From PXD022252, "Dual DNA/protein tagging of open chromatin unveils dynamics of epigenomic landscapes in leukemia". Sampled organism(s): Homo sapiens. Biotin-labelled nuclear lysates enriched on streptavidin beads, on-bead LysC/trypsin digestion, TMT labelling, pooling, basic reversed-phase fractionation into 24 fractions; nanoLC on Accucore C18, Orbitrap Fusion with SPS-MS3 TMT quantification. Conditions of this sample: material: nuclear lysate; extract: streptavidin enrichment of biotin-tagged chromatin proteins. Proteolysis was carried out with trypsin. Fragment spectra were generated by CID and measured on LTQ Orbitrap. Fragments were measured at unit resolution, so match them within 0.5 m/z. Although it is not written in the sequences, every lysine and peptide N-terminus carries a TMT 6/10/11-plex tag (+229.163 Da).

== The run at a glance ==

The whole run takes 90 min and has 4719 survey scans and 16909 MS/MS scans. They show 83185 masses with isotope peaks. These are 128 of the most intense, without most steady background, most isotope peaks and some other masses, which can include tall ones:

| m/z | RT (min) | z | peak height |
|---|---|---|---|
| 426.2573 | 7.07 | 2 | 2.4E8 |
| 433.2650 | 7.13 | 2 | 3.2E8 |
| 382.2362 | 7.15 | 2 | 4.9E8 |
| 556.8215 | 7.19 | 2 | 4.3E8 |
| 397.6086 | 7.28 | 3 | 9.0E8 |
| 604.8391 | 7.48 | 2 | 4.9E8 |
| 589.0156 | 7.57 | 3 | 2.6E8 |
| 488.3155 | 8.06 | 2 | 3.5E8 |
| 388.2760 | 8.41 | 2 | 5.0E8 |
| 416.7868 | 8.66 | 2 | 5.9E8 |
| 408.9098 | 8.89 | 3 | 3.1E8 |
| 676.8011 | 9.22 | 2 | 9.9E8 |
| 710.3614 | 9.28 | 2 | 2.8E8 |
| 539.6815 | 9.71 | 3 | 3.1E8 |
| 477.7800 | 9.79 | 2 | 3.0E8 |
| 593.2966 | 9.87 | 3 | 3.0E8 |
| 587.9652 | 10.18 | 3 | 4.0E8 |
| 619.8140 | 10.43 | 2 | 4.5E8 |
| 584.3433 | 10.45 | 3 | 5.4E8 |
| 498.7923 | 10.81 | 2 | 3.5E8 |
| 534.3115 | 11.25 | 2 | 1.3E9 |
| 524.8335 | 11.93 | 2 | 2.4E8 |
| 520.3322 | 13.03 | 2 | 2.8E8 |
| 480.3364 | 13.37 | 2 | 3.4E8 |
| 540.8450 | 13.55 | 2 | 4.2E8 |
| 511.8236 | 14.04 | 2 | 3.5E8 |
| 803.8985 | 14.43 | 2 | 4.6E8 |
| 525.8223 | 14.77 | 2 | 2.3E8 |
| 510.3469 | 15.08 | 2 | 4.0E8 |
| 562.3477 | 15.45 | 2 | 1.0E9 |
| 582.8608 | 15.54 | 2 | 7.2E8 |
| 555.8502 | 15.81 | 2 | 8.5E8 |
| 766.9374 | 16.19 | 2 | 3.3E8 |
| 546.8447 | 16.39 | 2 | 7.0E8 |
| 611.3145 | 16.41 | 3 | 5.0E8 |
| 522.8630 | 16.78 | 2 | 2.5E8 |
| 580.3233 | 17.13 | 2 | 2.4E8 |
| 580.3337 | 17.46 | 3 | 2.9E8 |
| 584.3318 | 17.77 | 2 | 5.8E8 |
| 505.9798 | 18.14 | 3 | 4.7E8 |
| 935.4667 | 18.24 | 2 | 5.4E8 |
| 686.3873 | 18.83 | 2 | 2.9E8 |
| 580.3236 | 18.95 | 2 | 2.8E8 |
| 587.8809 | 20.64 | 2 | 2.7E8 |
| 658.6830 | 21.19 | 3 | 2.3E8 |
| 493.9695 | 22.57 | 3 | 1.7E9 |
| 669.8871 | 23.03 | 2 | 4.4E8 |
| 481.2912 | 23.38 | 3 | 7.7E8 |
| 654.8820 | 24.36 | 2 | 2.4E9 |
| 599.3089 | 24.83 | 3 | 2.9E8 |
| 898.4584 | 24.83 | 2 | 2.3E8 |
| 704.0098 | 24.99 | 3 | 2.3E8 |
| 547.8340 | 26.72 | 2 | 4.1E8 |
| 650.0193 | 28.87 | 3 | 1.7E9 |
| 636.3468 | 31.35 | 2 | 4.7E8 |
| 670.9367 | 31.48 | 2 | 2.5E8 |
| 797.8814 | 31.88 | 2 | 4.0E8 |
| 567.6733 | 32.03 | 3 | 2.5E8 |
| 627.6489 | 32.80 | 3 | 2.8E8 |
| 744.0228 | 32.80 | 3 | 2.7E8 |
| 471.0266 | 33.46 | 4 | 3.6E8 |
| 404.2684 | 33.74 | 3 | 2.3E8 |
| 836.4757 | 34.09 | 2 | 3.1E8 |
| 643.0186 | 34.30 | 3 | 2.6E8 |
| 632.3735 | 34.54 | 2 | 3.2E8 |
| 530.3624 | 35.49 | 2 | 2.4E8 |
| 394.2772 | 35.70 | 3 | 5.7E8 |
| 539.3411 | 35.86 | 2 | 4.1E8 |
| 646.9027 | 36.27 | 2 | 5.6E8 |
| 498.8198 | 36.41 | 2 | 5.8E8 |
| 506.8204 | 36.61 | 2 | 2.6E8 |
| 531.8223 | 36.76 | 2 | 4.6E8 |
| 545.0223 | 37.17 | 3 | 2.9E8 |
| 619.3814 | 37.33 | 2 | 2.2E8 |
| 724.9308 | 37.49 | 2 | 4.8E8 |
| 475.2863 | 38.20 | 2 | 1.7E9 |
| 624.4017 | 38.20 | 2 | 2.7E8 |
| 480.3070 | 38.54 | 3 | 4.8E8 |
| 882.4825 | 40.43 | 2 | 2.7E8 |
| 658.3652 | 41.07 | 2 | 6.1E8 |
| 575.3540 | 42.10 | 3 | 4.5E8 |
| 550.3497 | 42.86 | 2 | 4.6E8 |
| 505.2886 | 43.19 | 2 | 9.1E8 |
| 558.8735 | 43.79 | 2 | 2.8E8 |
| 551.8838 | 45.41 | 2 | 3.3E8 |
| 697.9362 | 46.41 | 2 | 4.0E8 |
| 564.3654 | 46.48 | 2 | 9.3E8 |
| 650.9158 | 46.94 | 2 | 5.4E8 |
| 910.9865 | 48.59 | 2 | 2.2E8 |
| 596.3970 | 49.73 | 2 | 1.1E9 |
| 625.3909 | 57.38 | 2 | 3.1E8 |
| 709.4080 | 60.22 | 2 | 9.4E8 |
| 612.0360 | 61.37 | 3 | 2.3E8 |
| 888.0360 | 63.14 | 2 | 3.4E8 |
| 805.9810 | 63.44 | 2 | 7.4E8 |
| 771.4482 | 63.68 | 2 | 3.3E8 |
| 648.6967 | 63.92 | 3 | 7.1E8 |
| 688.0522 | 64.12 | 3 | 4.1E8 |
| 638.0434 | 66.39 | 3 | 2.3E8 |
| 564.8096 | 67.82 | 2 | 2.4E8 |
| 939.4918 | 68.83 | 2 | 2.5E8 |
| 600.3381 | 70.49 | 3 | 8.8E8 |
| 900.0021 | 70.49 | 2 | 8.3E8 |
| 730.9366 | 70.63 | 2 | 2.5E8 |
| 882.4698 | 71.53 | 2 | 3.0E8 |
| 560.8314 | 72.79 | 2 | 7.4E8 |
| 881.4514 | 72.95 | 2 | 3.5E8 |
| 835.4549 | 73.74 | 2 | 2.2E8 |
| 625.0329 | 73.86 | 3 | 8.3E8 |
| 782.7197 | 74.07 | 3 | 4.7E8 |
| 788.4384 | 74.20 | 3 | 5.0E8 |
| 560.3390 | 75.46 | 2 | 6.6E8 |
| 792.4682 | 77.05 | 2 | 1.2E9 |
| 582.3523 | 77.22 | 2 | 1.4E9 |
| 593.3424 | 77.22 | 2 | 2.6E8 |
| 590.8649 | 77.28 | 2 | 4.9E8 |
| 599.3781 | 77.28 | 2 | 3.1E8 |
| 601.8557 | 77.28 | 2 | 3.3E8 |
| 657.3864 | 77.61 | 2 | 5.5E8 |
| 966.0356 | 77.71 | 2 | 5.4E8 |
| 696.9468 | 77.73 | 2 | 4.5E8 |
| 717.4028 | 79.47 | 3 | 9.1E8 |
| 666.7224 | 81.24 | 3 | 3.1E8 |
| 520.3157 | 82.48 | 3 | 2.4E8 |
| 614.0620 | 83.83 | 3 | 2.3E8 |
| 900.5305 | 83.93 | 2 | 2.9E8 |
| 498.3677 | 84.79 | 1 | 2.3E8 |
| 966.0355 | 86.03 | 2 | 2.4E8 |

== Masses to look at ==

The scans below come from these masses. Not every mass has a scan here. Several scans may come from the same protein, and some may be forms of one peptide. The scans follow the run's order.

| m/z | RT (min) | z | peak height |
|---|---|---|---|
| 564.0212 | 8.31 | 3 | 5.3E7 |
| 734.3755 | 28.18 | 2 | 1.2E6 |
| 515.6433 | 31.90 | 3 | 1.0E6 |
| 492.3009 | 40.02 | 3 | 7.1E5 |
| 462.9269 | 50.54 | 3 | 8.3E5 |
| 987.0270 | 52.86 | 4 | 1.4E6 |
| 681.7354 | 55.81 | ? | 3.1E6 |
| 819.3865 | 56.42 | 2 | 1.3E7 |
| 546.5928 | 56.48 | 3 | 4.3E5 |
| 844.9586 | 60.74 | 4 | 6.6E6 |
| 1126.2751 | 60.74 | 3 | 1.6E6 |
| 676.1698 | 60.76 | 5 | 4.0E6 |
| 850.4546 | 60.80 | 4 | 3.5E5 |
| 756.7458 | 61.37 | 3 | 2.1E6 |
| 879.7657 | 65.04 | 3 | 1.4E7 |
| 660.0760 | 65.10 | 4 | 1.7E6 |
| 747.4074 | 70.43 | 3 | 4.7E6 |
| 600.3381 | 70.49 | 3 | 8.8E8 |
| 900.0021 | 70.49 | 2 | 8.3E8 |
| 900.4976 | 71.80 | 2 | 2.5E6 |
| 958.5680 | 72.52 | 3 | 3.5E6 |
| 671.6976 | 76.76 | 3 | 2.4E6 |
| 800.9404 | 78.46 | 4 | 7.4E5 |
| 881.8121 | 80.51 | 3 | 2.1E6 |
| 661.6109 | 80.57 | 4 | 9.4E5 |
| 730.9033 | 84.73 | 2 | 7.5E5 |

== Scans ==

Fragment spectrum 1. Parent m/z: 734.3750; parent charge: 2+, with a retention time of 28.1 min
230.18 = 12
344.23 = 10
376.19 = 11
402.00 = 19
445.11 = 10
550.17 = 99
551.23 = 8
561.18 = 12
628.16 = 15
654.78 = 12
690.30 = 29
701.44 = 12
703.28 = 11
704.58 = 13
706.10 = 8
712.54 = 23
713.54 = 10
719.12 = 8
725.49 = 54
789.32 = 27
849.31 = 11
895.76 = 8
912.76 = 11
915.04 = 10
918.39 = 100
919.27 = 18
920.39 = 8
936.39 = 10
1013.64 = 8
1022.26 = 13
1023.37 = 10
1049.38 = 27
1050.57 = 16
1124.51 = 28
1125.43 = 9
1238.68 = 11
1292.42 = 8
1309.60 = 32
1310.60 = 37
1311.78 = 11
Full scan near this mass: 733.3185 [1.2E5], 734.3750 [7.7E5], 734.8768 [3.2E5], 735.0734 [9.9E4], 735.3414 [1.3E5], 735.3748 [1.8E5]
Putative peptide: NTSSAVEMPFR
P(correct): 99%
Protein: Protein lin-9 homolog (LIN9, Q5TKA1)
Peaks accounted for:
230.18 = 12 = ?
344.23 = 10 = b1
376.19 = 11 = ?
402.00 = 19 = ?
445.11 = 10 = b2
550.17 = 99 = y4
551.23 = 8 = y4 13C
561.18 = 12 = ?
628.16 = 15 = ?
654.78 = 12 = ?
690.30 = 29 = b5
701.44 = 12 = ?
703.28 = 11 = ?
704.58 = 13 = ?
706.10 = 8 = ?
712.54 = 23 = ?
713.54 = 10 = ?
719.12 = 8 = ?
725.49 = 54 = prec-H2O++
789.32 = 27 = b6
849.31 = 11 = y7
895.76 = 8 = ?
912.76 = 11 = ?
915.04 = 10 = ?
918.39 = 100 = b7
919.27 = 18 = b7 13C
920.39 = 8 = ?
936.39 = 10 = y8
1013.64 = 8 = ?
1022.26 = 13 = ?
1023.37 = 10 = y9
1049.38 = 27 = b8
1050.57 = 16 = b8 13C
1124.51 = 28 = y10
1125.43 = 9 = y10 13C
1238.68 = 11 = ?
1292.42 = 8 = ?
1309.60 = 32 = ?
1310.60 = 37 = ?
1311.78 = 11 = ?

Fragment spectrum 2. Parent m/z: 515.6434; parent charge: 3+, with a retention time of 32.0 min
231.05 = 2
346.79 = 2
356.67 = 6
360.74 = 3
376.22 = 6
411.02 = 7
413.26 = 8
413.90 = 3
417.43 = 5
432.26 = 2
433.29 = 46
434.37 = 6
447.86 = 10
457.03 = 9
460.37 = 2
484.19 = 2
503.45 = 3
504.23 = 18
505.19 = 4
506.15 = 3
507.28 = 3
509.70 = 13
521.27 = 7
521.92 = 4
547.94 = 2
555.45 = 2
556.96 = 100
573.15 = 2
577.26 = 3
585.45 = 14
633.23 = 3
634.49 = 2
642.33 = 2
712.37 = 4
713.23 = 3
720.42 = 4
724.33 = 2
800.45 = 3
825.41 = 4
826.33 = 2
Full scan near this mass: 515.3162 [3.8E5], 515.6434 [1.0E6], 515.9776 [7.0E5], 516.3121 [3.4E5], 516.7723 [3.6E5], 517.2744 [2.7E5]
Putative peptide: HVFVLSEAGK
P(correct): 99%
Protein: Vacuolar fusion protein MON1 homolog B (MON1B, Q7L1V2) (or a close relative)
Peaks accounted for:
231.05 = 2 = ?
346.79 = 2 = ?
356.67 = 6 = ?
360.74 = 3 = y5++
376.22 = 6 = y1
411.02 = 7 = ?
413.26 = 8 = b5++
413.90 = 3 = ?
417.43 = 5 = y6++
432.26 = 2 = ?
433.29 = 46 = y2
434.37 = 6 = y2 13C
447.86 = 10 = b6-H2O++
457.03 = 9 = b6++
460.37 = 2 = ?
484.19 = 2 = ?
503.45 = 3 = ?
504.23 = 18 = y3
505.19 = 4 = y3 13C
506.15 = 3 = ?
507.28 = 3 = ?
509.70 = 13 = prec-H2O+++
521.27 = 7 = b7++
521.92 = 4 = ?
547.94 = 2 = ?
555.45 = 2 = ?
556.96 = 100 = b8++
573.15 = 2 = ?
577.26 = 3 = ?
585.45 = 14 = b9++ or a3
633.23 = 3 = y4
634.49 = 2 = ?
642.33 = 2 = ?
712.37 = 4 = b4
713.23 = 3 = b4 13C
720.42 = 4 = y5
724.33 = 2 = ?
800.45 = 3 = ?
825.41 = 4 = b5
826.33 = 2 = b5 13C

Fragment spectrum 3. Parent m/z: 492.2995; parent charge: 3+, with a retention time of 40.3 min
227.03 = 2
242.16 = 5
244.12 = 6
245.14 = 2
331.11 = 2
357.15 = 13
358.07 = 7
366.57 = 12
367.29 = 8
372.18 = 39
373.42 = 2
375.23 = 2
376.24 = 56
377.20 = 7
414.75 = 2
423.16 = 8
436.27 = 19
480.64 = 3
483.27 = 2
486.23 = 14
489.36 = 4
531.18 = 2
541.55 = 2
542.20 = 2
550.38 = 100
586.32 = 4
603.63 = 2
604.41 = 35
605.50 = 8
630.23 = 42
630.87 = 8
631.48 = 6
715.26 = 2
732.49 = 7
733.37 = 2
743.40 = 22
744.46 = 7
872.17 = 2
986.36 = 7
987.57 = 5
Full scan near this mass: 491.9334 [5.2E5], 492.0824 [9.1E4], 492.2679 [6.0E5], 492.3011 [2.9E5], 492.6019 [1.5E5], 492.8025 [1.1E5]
Putative peptide: EATVIQDLK
P(correct): 99%
Protein: Early endosome antigen 1 (EEA1, Q15075)
Peaks accounted for:
227.03 = 2 = ?
242.16 = 5 = ?
244.12 = 6 = ?
245.14 = 2 = ?
331.11 = 2 = ?
357.15 = 13 = ?
358.07 = 7 = ?
366.57 = 12 = y4++
367.29 = 8 = ?
372.18 = 39 = b5++
373.42 = 2 = ?
375.23 = 2 = ?
376.24 = 56 = y1
377.20 = 7 = y1 13C
414.75 = 2 = ?
423.16 = 8 = y5++
436.27 = 19 = b6++
480.64 = 3 = ?
483.27 = 2 = ?
486.23 = 14 = prec-H2O+++
489.36 = 4 = y2
531.18 = 2 = ?
541.55 = 2 = ?
542.20 = 2 = ?
550.38 = 100 = b8++
586.32 = 4 = y3-H2O
603.63 = 2 = ?
604.41 = 35 = y3
605.50 = 8 = y3 13C
630.23 = 42 = b4
630.87 = 8 = ?
631.48 = 6 = ?
715.26 = 2 = ?
732.49 = 7 = y4
733.37 = 2 = y4 13C
743.40 = 22 = b5
744.46 = 7 = b5 13C
872.17 = 2 = ?
986.36 = 7 = b7
987.57 = 5 = ?

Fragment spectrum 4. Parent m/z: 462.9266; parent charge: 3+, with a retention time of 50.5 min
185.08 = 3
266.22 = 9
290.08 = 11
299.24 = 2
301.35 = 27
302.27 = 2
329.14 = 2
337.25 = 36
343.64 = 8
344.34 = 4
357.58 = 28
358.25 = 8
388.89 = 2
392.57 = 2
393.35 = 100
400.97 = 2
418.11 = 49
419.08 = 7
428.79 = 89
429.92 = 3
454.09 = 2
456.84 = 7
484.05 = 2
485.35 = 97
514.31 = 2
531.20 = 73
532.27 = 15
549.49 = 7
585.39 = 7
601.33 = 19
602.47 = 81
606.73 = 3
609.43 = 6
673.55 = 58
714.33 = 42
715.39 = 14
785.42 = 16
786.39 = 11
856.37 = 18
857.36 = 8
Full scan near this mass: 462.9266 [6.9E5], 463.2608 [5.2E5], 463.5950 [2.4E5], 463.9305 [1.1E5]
Putative peptide: QGWLAALQDR
P(correct): 99%
Protein: Nurim (NRM, Q8IXM6)
Peaks accounted for:
185.08 = 3 = ?
266.22 = 9 = y4++
290.08 = 11 = y2
299.24 = 2 = ?
301.35 = 27 = b3++ or y5++
302.27 = 2 = ?
329.14 = 2 = ?
337.25 = 36 = y6++
343.64 = 8 = ?
344.34 = 4 = ?
357.58 = 28 = b4++
358.25 = 8 = b1
388.89 = 2 = ?
392.57 = 2 = ?
393.35 = 100 = b5++
400.97 = 2 = ?
418.11 = 49 = y3
419.08 = 7 = y3 13C
428.79 = 89 = b6++
429.92 = 3 = ?
454.09 = 2 = ?
456.84 = 7 = prec-H2O+++
484.05 = 2 = ?
485.35 = 97 = b7++
514.31 = 2 = ?
531.20 = 73 = y4
532.27 = 15 = y4 13C
549.49 = 7 = b8++
585.39 = 7 = ?
601.33 = 19 = b3
602.47 = 81 = y5
606.73 = 3 = b9++
609.43 = 6 = ?
673.55 = 58 = ?
714.33 = 42 = b4
715.39 = 14 = b4 13C
785.42 = 16 = b5
786.39 = 11 = ?
856.37 = 18 = b6
857.36 = 8 = b6 13C

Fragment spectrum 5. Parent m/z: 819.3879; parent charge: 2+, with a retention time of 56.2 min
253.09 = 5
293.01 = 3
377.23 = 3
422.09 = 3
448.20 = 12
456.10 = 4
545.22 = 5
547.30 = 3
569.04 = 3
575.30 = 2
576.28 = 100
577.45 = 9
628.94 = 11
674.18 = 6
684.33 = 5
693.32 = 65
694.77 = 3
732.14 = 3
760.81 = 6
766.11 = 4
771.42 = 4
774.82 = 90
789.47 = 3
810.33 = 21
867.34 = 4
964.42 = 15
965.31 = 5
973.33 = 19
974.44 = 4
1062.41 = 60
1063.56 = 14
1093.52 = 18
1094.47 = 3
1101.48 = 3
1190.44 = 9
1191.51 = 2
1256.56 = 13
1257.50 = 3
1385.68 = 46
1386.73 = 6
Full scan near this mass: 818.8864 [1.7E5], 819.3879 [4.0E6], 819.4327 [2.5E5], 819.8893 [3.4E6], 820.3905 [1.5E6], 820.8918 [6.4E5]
Putative peptide: FAQPGSFEYEYA
P(correct): 99%
Protein: Non-POU domain-containing octamer-binding protein (NONO, Q15233)
Peaks accounted for:
253.09 = 5 = y2
293.01 = 3 = ?
377.23 = 3 = b1
422.09 = 3 = ?
448.20 = 12 = b2
456.10 = 4 = ?
545.22 = 5 = y4
547.30 = 3 = ?
569.04 = 3 = ?
575.30 = 2 = ?
576.28 = 100 = b3
577.45 = 9 = b3 13C
628.94 = 11 = ?
674.18 = 6 = y5
684.33 = 5 = ?
693.32 = 65 = ?
694.77 = 3 = ?
732.14 = 3 = ?
760.81 = 6 = ?
766.11 = 4 = ?
771.42 = 4 = ?
774.82 = 90 = ?
789.47 = 3 = a6
810.33 = 21 = prec-H2O++
867.34 = 4 = ?
964.42 = 15 = b7
965.31 = 5 = ?
973.33 = 19 = ?
974.44 = 4 = ?
1062.41 = 60 = y9
1063.56 = 14 = y9 13C
1093.52 = 18 = b8
1094.47 = 3 = b8 13C
1101.48 = 3 = ?
1190.44 = 9 = y10
1191.51 = 2 = y10 13C
1256.56 = 13 = b9
1257.50 = 3 = b9 13C
1385.68 = 46 = b10
1386.73 = 6 = b10 13C

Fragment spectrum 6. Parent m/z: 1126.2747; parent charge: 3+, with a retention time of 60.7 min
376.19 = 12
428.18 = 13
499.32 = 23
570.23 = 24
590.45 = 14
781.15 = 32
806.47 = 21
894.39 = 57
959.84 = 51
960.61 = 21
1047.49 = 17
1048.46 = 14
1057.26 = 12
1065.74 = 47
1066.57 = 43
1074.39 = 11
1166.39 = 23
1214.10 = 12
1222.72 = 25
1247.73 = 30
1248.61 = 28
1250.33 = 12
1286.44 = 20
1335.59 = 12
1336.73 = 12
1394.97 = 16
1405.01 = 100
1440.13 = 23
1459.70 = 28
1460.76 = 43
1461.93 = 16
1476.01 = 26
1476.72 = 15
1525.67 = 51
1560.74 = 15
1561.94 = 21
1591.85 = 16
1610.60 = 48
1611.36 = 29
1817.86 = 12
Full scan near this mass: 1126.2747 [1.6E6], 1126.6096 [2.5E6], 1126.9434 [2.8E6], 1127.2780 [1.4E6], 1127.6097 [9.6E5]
Putative peptide: VVAAPQRPGTEPQPEMPDTVLQSETLK
P(correct): 99%
Protein: Mitochondrial proton/calcium exchanger protein (LETM1, O95202)
Peaks accounted for:
376.19 = 12 = y1
428.18 = 13 = b2
499.32 = 23 = b3
570.23 = 24 = b4
590.45 = 14 = y3
781.15 = 32 = b13++
806.47 = 21 = y5
894.39 = 57 = b15++
959.84 = 51 = b16++
960.61 = 21 = ?
1047.49 = 17 = y7
1048.46 = 14 = ?
1057.26 = 12 = ?
1065.74 = 47 = b18++
1066.57 = 43 = ?
1074.39 = 11 = ?
1166.39 = 23 = ?
1214.10 = 12 = y20++
1222.72 = 25 = ?
1247.73 = 30 = y9
1248.61 = 28 = y9 13C
1250.33 = 12 = ?
1286.44 = 20 = b22++
1335.59 = 12 = b11
1336.73 = 12 = b11 13C
1394.97 = 16 = ?
1405.01 = 100 = ?
1440.13 = 23 = y24++
1459.70 = 28 = y11
1460.76 = 43 = ?
1461.93 = 16 = ?
1476.01 = 26 = ?
1476.72 = 15 = ?
1525.67 = 51 = ?
1560.74 = 15 = b13
1561.94 = 21 = ?
1591.85 = 16 = ?
1610.60 = 48 = ?
1611.36 = 29 = ?
1817.86 = 12 = ?

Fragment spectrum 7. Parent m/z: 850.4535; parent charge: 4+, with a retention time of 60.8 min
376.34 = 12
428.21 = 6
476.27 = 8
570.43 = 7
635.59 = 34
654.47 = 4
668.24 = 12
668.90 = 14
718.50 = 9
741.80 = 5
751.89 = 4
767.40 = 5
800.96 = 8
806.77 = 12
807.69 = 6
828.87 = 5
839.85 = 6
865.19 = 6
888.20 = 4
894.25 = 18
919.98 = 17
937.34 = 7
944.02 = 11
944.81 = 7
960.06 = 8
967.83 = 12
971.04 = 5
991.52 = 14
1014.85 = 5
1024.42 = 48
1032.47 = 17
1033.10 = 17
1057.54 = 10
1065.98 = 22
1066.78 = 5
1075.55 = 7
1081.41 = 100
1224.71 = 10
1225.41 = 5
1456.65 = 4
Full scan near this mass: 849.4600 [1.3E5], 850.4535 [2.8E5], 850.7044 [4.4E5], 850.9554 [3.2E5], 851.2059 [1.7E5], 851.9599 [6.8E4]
Putative peptide: VVAAPQRPGTEPQPEMPDTVLQSETLK + a sodium ion in place of a proton (+21.982 Da) (site open)
P(correct): 40%
Alternatives: something unlisted (60%)
Protein: Mitochondrial proton/calcium exchanger protein (LETM1, O95202), if the peptide is right
Peaks accounted for:
376.34 = 12 = y1
428.21 = 6 = b2
476.27 = 8 = b7++
570.43 = 7 = b4
635.59 = 34 = y9++
654.47 = 4 = ?
668.24 = 12 = b11++
668.90 = 14 = ?
718.50 = 9 = ?
741.80 = 5 = ?
751.89 = 4 = ?
767.40 = 5 = a6
800.96 = 8 = ?
806.77 = 12 = y12++
807.69 = 6 = ?
828.87 = 5 = ?
839.85 = 6 = ?
865.19 = 6 = ?
888.20 = 4 = ?
894.25 = 18 = b15++
919.98 = 17 = y14++
937.34 = 7 = ?
944.02 = 11 = y23+++
944.81 = 7 = ?
960.06 = 8 = ?
967.83 = 12 = y24+++
971.04 = 5 = ?
991.52 = 14 = y25+++
1014.85 = 5 = ?
1024.42 = 48 = y26+++
1032.47 = 17 = y16++
1033.10 = 17 = ?
1057.54 = 10 = ?
1065.98 = 22 = b18++
1066.78 = 5 = ?
1075.55 = 7 = ?
1081.41 = 100 = ?
1224.71 = 10 = y20++
1225.41 = 5 = ?
1456.65 = 4 = ?

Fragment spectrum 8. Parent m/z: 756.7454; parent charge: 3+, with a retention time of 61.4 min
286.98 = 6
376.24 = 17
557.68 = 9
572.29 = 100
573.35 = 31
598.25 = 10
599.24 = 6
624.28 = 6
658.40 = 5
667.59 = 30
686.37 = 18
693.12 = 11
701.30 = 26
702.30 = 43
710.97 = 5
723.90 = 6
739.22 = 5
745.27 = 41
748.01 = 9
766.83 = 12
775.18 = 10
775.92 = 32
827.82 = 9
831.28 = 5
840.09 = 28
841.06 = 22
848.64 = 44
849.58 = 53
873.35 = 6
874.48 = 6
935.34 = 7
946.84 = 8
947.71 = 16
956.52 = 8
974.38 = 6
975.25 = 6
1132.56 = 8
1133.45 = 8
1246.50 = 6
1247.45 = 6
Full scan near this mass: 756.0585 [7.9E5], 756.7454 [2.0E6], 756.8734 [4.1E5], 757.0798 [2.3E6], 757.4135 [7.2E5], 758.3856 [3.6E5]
Putative peptide: PTGIFQTSANSSFEPVK
P(correct): 99%
Protein: Protein transport protein Sec16A (SEC16A, O15027)
Peaks accounted for:
286.98 = 6 = ?
376.24 = 17 = y1
557.68 = 9 = b9-H2O++
572.29 = 100 = y3
573.35 = 31 = y3 13C
598.25 = 10 = b4
599.24 = 6 = ?
624.28 = 6 = b10++
658.40 = 5 = b11-H2O++
667.59 = 30 = b11++
686.37 = 18 = ?
693.12 = 11 = ?
701.30 = 26 = y4
702.30 = 43 = b12-H2O++
710.97 = 5 = b12++
723.90 = 6 = ?
739.22 = 5 = ?
745.27 = 41 = b5
748.01 = 9 = ?
766.83 = 12 = ?
775.18 = 10 = ?
775.92 = 32 = ?
827.82 = 9 = ?
831.28 = 5 = ?
840.09 = 28 = b14-H2O++
841.06 = 22 = ?
848.64 = 44 = b14++ or y5
849.58 = 53 = ?
873.35 = 6 = b6
874.48 = 6 = ?
935.34 = 7 = y6
946.84 = 8 = b16++
947.71 = 16 = ?
956.52 = 8 = b7-H2O
974.38 = 6 = b7
975.25 = 6 = ?
1132.56 = 8 = b9
1133.45 = 8 = ?
1246.50 = 6 = b10
1247.45 = 6 = ?

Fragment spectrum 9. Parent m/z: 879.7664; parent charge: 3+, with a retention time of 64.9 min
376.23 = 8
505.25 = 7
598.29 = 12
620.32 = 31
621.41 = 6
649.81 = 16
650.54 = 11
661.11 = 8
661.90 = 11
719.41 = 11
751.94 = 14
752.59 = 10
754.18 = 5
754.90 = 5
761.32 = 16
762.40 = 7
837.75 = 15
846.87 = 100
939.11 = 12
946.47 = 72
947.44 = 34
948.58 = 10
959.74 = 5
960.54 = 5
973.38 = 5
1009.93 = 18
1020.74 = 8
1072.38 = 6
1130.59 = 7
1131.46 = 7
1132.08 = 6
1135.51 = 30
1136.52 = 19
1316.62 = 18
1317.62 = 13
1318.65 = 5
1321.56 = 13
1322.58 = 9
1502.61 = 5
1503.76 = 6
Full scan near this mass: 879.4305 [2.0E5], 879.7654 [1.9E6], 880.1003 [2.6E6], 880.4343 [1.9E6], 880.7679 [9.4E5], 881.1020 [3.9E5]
Putative peptide: GTPLYGQPSWWGDDEVDEK
P(correct): 99%
Protein: Centrosomal protein of 170 kDa (CEP170, Q5SW79)
Peaks accounted for:
376.23 = 8 = y1
505.25 = 7 = y2
598.29 = 12 = b4
620.32 = 31 = y3
621.41 = 6 = y3 13C
649.81 = 16 = b10-H2O++
650.54 = 11 = ?
661.11 = 8 = y9++
661.90 = 11 = ?
719.41 = 11 = y4
751.94 = 14 = b11++
752.59 = 10 = ?
754.18 = 5 = y10++
754.90 = 5 = ?
761.32 = 16 = b5
762.40 = 7 = b5 13C
837.75 = 15 = ?
846.87 = 100 = y12++
939.11 = 12 = y14++
946.47 = 72 = b7
947.44 = 34 = b7 13C
948.58 = 10 = ?
959.74 = 5 = ?
960.54 = 5 = ?
973.38 = 5 = ?
1009.93 = 18 = b16++
1020.74 = 8 = y15++
1072.38 = 6 = ?
1130.59 = 7 = b9
1131.46 = 7 = ?
1132.08 = 6 = ?
1135.51 = 30 = y8
1136.52 = 19 = y8 13C
1316.62 = 18 = b10
1317.62 = 13 = b10 13C
1318.65 = 5 = ?
1321.56 = 13 = y9
1322.58 = 9 = y9 13C
1502.61 = 5 = b11
1503.76 = 6 = b11 13C

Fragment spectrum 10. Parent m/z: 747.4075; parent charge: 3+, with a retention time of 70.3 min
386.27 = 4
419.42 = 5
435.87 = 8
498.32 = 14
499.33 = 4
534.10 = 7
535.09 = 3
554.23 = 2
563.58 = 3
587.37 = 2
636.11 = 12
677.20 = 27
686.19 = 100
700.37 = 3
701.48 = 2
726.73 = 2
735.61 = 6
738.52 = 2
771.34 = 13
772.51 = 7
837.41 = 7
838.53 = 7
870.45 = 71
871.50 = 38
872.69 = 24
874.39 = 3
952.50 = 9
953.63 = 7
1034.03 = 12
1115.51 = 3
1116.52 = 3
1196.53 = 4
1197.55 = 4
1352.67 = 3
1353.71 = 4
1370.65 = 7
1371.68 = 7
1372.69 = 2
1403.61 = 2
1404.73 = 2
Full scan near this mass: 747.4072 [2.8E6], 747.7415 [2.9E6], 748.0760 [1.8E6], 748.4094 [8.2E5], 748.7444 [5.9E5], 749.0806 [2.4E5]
Putative peptide: DLELAVPGTYDPNQPIIR
P(correct): 90%
Protein: Serine/threonine-protein kinase mTOR (MTOR, P42345)
Peaks accounted for:
386.27 = 4 = ?
419.42 = 5 = y7++
435.87 = 8 = b6++
498.32 = 14 = y4
499.33 = 4 = y4 13C
534.10 = 7 = ?
535.09 = 3 = ?
554.23 = 2 = ?
563.58 = 3 = ?
587.37 = 2 = b3
636.11 = 12 = b10-H2O++
677.20 = 27 = y12-NH3++ or y12-H2O++
686.19 = 100 = y12++
700.37 = 3 = b4
701.48 = 2 = ?
726.73 = 2 = ?
735.61 = 6 = y13++
738.52 = 2 = ?
771.34 = 13 = b5 or y14++
772.51 = 7 = ?
837.41 = 7 = y7
838.53 = 7 = ?
870.45 = 71 = b6
871.50 = 38 = b6 13C
872.69 = 24 = ?
874.39 = 3 = ?
952.50 = 9 = y8
953.63 = 7 = y8 13C
1034.03 = 12 = b17++
1115.51 = 3 = y9
1116.52 = 3 = y9 13C
1196.53 = 4 = ?
1197.55 = 4 = ?
1352.67 = 3 = y12-H2O
1353.71 = 4 = y12-NH3
1370.65 = 7 = y12
1371.68 = 7 = ?
1372.69 = 2 = ?
1403.61 = 2 = b11
1404.73 = 2 = b11 13C

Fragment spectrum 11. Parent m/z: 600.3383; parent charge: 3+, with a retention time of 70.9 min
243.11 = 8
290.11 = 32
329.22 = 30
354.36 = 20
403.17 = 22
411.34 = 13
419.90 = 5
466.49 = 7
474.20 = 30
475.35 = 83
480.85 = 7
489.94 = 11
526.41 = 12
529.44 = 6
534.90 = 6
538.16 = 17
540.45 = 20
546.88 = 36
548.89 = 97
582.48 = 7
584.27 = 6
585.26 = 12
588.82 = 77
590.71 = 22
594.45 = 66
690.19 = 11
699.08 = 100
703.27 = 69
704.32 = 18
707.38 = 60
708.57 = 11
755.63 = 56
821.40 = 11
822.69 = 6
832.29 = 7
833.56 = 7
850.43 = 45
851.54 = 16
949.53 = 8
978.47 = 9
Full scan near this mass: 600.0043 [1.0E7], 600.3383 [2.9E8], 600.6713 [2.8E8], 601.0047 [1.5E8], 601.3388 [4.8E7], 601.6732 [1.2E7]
Putative peptide: VPPAINQFTQALDR
P(correct): 99%
Protein: Large ribosomal subunit protein eL8 (RPL7A, P62424)
Peaks accounted for:
243.11 = 8 = ?
290.11 = 32 = y2
329.22 = 30 = b1
354.36 = 20 = b5++
403.17 = 22 = y3
411.34 = 13 = b6++
419.90 = 5 = ?
466.49 = 7 = ?
474.20 = 30 = y4
475.35 = 83 = b7++
480.85 = 7 = y8-H2O++
489.94 = 11 = y8++
526.41 = 12 = ?
529.44 = 6 = ?
534.90 = 6 = ?
538.16 = 17 = ?
540.45 = 20 = ?
546.88 = 36 = y9++
548.89 = 97 = b8++
582.48 = 7 = ?
584.27 = 6 = y5-H2O
585.26 = 12 = y5-NH3
588.82 = 77 = ?
590.71 = 22 = ?
594.45 = 66 = ?
690.19 = 11 = ?
699.08 = 100 = b11++
703.27 = 69 = y6
704.32 = 18 = y6 13C
707.38 = 60 = b5
708.57 = 11 = b5 13C
755.63 = 56 = b12++
821.40 = 11 = b6
822.69 = 6 = ?
832.29 = 7 = y7-H2O
833.56 = 7 = ?
850.43 = 45 = y7
851.54 = 16 = y7 13C
949.53 = 8 = b7
978.47 = 9 = y8

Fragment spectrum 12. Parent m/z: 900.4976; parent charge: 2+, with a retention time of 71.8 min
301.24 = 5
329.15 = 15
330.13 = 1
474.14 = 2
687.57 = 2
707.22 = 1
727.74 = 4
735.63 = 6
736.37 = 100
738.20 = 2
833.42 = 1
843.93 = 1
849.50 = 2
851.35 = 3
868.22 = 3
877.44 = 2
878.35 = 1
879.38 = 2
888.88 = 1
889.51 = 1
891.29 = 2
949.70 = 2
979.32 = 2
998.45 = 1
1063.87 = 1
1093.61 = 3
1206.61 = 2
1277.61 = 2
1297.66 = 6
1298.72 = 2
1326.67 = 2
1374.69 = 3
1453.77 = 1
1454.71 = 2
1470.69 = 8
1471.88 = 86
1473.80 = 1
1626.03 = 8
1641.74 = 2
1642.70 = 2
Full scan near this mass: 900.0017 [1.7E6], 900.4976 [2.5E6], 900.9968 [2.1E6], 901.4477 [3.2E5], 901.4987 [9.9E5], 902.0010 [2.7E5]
Putative peptide: VPPAINQFTQ(deam)ALDR
P(correct): 95%
Protein: Large ribosomal subunit protein eL8 (RPL7A, P62424)
Peaks accounted for:
301.24 = 5 = a1
329.15 = 15 = b1
330.13 = 1 = ?
474.14 = 2 = ?
687.57 = 2 = ?
707.22 = 1 = ?
727.74 = 4 = ?
735.63 = 6 = ?
736.37 = 100 = y13++
738.20 = 2 = ?
833.42 = 1 = ?
843.93 = 1 = ?
849.50 = 2 = ?
851.35 = 3 = y7
868.22 = 3 = ?
877.44 = 2 = ?
878.35 = 1 = ?
879.38 = 2 = ?
888.88 = 1 = ?
889.51 = 1 = ?
891.29 = 2 = prec-H2O++
949.70 = 2 = ?
979.32 = 2 = ?
998.45 = 1 = ?
1063.87 = 1 = ?
1093.61 = 3 = y9
1206.61 = 2 = ?
1277.61 = 2 = ?
1297.66 = 6 = ?
1298.72 = 2 = ?
1326.67 = 2 = b10
1374.69 = 3 = y12
1453.77 = 1 = ?
1454.71 = 2 = ?
1470.69 = 8 = ?
1471.88 = 86 = y13
1473.80 = 1 = ?
1626.03 = 8 = b13
1641.74 = 2 = ?
1642.70 = 2 = ?

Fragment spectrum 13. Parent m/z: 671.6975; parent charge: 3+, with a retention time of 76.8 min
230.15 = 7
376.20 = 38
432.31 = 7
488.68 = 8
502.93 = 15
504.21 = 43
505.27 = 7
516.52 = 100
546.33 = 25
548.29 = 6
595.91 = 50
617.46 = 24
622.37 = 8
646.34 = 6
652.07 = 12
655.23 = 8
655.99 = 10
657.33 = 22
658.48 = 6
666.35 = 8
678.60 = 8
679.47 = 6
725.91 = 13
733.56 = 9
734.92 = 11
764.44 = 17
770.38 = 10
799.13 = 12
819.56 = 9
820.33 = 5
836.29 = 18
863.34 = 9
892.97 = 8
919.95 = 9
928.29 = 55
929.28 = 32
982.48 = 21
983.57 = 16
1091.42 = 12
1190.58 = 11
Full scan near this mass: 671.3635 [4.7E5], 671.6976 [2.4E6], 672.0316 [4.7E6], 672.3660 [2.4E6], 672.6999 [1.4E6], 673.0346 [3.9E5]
Putative peptide: LANELPDWFQTAK and a sodium ion in place of a proton (+21.982 Da), position not fixed by the fragments
P(correct): 90%
Protein: Tight junction protein 2 (TJP2, Q9UDY2)
Peaks accounted for:
230.15 = 7 = ?
376.20 = 38 = y1
432.31 = 7 = ?
488.68 = 8 = ?
502.93 = 15 = b7++
504.21 = 43 = ?
505.27 = 7 = ?
516.52 = 100 = ?
546.33 = 25 = ?
548.29 = 6 = y3
595.91 = 50 = b8++
617.46 = 24 = ?
622.37 = 8 = y8++
646.34 = 6 = ?
652.07 = 12 = ?
655.23 = 8 = ?
655.99 = 10 = ?
657.33 = 22 = b4
658.48 = 6 = ?
666.35 = 8 = ?
678.60 = 8 = ?
679.47 = 6 = ?
725.91 = 13 = ?
733.56 = 9 = b10++
734.92 = 11 = ?
764.44 = 17 = ?
770.38 = 10 = b5
799.13 = 12 = ?
819.56 = 9 = b12++
820.33 = 5 = ?
836.29 = 18 = y12++
863.34 = 9 = ?
892.97 = 8 = ?
919.95 = 9 = ?
928.29 = 55 = ?
929.28 = 32 = ?
982.48 = 21 = ?
983.57 = 16 = ?
1091.42 = 12 = ?
1190.58 = 11 = b8

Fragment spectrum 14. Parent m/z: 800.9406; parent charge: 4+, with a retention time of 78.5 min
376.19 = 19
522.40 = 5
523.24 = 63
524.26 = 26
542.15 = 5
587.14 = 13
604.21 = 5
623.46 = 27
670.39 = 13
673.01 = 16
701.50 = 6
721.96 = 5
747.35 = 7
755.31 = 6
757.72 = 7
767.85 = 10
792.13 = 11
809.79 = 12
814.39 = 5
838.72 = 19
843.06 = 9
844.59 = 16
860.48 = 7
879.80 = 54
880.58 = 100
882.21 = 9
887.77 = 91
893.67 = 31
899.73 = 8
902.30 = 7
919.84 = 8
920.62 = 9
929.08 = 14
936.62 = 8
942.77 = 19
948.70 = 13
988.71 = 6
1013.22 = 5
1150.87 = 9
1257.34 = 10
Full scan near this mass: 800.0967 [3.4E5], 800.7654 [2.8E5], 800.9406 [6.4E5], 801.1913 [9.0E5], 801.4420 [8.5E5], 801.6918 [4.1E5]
Putative peptide: LVGTFIQQEVGKPEDEASGSFFK
P(correct): 99%
Protein: Protein transport protein Sec16A (SEC16A, O15027)
Peaks accounted for:
376.19 = 19 = y1
522.40 = 5 = ?
523.24 = 63 = y2
524.26 = 26 = y2 13C
542.15 = 5 = ?
587.14 = 13 = ?
604.21 = 5 = ?
623.46 = 27 = b9++
670.39 = 13 = y3
673.01 = 16 = ?
701.50 = 6 = b11++
721.96 = 5 = y11++
747.35 = 7 = b5
755.31 = 6 = ?
757.72 = 7 = ?
767.85 = 10 = ?
792.13 = 11 = ?
809.79 = 12 = ?
814.39 = 5 = y5
838.72 = 19 = ?
843.06 = 9 = ?
844.59 = 16 = ?
860.48 = 7 = b6
879.80 = 54 = b12++
880.58 = 100 = ?
882.21 = 9 = ?
887.77 = 91 = ?
893.67 = 31 = ?
899.73 = 8 = ?
902.30 = 7 = ?
919.84 = 8 = ?
920.62 = 9 = ?
929.08 = 14 = ?
936.62 = 8 = ?
942.77 = 19 = ?
948.70 = 13 = ?
988.71 = 6 = b7
1013.22 = 5 = ?
1150.87 = 9 = b17++
1257.34 = 10 = b20-H2O++

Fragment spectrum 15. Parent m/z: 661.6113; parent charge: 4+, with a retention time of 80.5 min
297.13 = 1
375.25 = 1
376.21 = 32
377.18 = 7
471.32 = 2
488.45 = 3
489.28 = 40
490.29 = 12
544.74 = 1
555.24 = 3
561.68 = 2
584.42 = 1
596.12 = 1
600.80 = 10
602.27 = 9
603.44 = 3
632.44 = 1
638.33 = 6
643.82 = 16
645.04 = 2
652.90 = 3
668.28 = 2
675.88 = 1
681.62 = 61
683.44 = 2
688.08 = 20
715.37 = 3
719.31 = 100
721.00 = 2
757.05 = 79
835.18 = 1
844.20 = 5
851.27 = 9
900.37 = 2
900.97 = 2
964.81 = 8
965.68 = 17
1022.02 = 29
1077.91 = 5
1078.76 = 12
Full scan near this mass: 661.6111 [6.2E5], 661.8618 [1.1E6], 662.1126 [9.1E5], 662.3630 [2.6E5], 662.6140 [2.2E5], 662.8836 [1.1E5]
Putative peptide: DFSHDDTLDVPTQVELLIK
P(correct): 90%
Protein: Serine/threonine-protein kinase mTOR (MTOR, P42345)
Peaks accounted for:
297.13 = 1 = ?
375.25 = 1 = ?
376.21 = 32 = y1
377.18 = 7 = y1 13C
471.32 = 2 = ?
488.45 = 3 = ?
489.28 = 40 = y2
490.29 = 12 = y2 13C
544.74 = 1 = ?
555.24 = 3 = ?
561.68 = 2 = ?
584.42 = 1 = ?
596.12 = 1 = ?
600.80 = 10 = ?
602.27 = 9 = y3
603.44 = 3 = y3 13C
632.44 = 1 = ?
638.33 = 6 = b9++
643.82 = 16 = ?
645.04 = 2 = ?
652.90 = 3 = ?
668.28 = 2 = ?
675.88 = 1 = ?
681.62 = 61 = ?
683.44 = 2 = ?
688.08 = 20 = b10++
715.37 = 3 = y4
719.31 = 100 = ?
721.00 = 2 = ?
757.05 = 79 = ?
835.18 = 1 = ?
844.20 = 5 = ?
851.27 = 9 = b13++
900.37 = 2 = ?
900.97 = 2 = ?
964.81 = 8 = b15++
965.68 = 17 = ?
1022.02 = 29 = ?
1077.91 = 5 = b17++
1078.76 = 12 = ?

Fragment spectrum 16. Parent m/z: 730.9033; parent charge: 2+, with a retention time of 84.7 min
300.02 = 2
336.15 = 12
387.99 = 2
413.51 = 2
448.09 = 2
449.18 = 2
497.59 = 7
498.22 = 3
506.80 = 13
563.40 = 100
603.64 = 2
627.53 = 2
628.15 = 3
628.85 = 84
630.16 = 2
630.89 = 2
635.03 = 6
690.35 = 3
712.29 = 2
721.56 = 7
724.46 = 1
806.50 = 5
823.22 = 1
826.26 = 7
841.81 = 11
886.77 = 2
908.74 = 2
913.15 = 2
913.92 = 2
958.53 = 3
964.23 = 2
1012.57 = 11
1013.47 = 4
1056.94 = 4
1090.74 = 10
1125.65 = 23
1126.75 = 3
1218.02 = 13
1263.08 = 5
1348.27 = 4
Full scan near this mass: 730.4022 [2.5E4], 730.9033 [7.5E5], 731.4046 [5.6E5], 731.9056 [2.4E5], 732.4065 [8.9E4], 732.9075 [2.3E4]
Putative peptide: ASDPLLSVLMW
P(correct): 90%
Protein: Phosphatidylinositol 5-phosphate 4-kinase type-2 alpha (PIP4K2A, P48426)
Peaks accounted for:
300.02 = 2 = ?
336.15 = 12 = y2
387.99 = 2 = ?
413.51 = 2 = ?
448.09 = 2 = ?
449.18 = 2 = y3
497.59 = 7 = ?
498.22 = 3 = ?
506.80 = 13 = ?
563.40 = 100 = ?
603.64 = 2 = ?
627.53 = 2 = ?
628.15 = 3 = ?
628.85 = 84 = ?
630.16 = 2 = ?
630.89 = 2 = ?
635.03 = 6 = ?
690.35 = 3 = ?
712.29 = 2 = ?
721.56 = 7 = ?
724.46 = 1 = ?
806.50 = 5 = ?
823.22 = 1 = ?
826.26 = 7 = ?
841.81 = 11 = ?
886.77 = 2 = ?
908.74 = 2 = ?
913.15 = 2 = ?
913.92 = 2 = ?
958.53 = 3 = y8
964.23 = 2 = ?
1012.57 = 11 = b8
1013.47 = 4 = b8 13C
1056.94 = 4 = ?
1090.74 = 10 = ?
1125.65 = 23 = b9
1126.75 = 3 = b9 13C
1218.02 = 13 = ?
1263.08 = 5 = ?
1348.27 = 4 = ?

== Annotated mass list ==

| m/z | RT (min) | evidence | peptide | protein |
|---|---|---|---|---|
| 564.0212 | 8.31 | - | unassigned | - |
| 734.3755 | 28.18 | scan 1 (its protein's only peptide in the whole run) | NTSSAVEMPFR | LIN9 (rests on one peptide) |
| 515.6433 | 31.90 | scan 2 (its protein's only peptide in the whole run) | HVFVLSEAGK | MON1B (or a close relative) (rests on one peptide) |
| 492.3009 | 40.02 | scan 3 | EATVIQDLK | EEA1 |
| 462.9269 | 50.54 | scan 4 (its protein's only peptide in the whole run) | QGWLAALQDR | NRM (rests on one peptide) |
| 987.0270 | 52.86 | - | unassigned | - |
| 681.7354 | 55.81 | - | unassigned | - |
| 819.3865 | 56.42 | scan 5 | FAQPGSFEYEYA | NONO |
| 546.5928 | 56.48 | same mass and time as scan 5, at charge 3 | FAQPGSFEYEYA | NONO |
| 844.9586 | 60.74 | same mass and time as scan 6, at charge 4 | VVAAPQRPGTEPQPEMPDTVLQSETLK | LETM1 |
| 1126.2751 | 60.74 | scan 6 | VVAAPQRPGTEPQPEMPDTVLQSETLK | LETM1 |
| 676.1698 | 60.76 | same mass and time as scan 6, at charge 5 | VVAAPQRPGTEPQPEMPDTVLQSETLK | LETM1 |
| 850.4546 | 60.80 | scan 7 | VVAAPQRPGTEPQPEMPDTVLQSETLK with a sodium ion in place of a proton (+21.982 Da); the site is not settled (only a guess) | LETM1, if the peptide is right |
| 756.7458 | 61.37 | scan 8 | PTGIFQTSANSSFEPVK | SEC16A |
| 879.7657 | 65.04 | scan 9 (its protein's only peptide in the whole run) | GTPLYGQPSWWGDDEVDEK | CEP170 (rests on one peptide) |
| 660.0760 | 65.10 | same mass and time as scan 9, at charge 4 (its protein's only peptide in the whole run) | GTPLYGQPSWWGDDEVDEK | CEP170 (rests on one peptide) |
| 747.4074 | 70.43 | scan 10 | DLELAVPGTYDPNQPIIR | MTOR |
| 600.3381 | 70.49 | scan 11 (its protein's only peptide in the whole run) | VPPAINQFTQALDR | RPL7A (rests on one peptide) |
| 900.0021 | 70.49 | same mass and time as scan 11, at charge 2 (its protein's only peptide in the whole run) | VPPAINQFTQALDR | RPL7A (rests on one peptide) |
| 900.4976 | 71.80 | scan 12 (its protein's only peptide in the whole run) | VPPAINQFTQ(deam)ALDR | RPL7A (rests on one peptide) |
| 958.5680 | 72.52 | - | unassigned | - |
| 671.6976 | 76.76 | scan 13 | LANELPDWFQTAK plus a sodium ion in place of a proton (+21.982 Da), site not determined | TJP2 |
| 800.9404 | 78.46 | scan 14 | LVGTFIQQEVGKPEDEASGSFFK | SEC16A |
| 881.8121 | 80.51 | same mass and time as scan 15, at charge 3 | DFSHDDTLDVPTQVELLIK | MTOR |
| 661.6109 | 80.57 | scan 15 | DFSHDDTLDVPTQVELLIK | MTOR |
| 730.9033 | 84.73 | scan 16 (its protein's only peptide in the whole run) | ASDPLLSVLMW | PIP4K2A (rests on one peptide) |

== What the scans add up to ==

- Scans 8 and 14: 2 peptides of Protein transport protein Sec16A (SEC16A, O15027). These scans cover residues 542-564 and 599-615 of its 2357 residues.
- Scans 10 and 15: 2 peptides of Serine/threonine-protein kinase mTOR (MTOR, P42345). These scans cover residues 2135-2152 and 2512-2530 of its 2549 residues.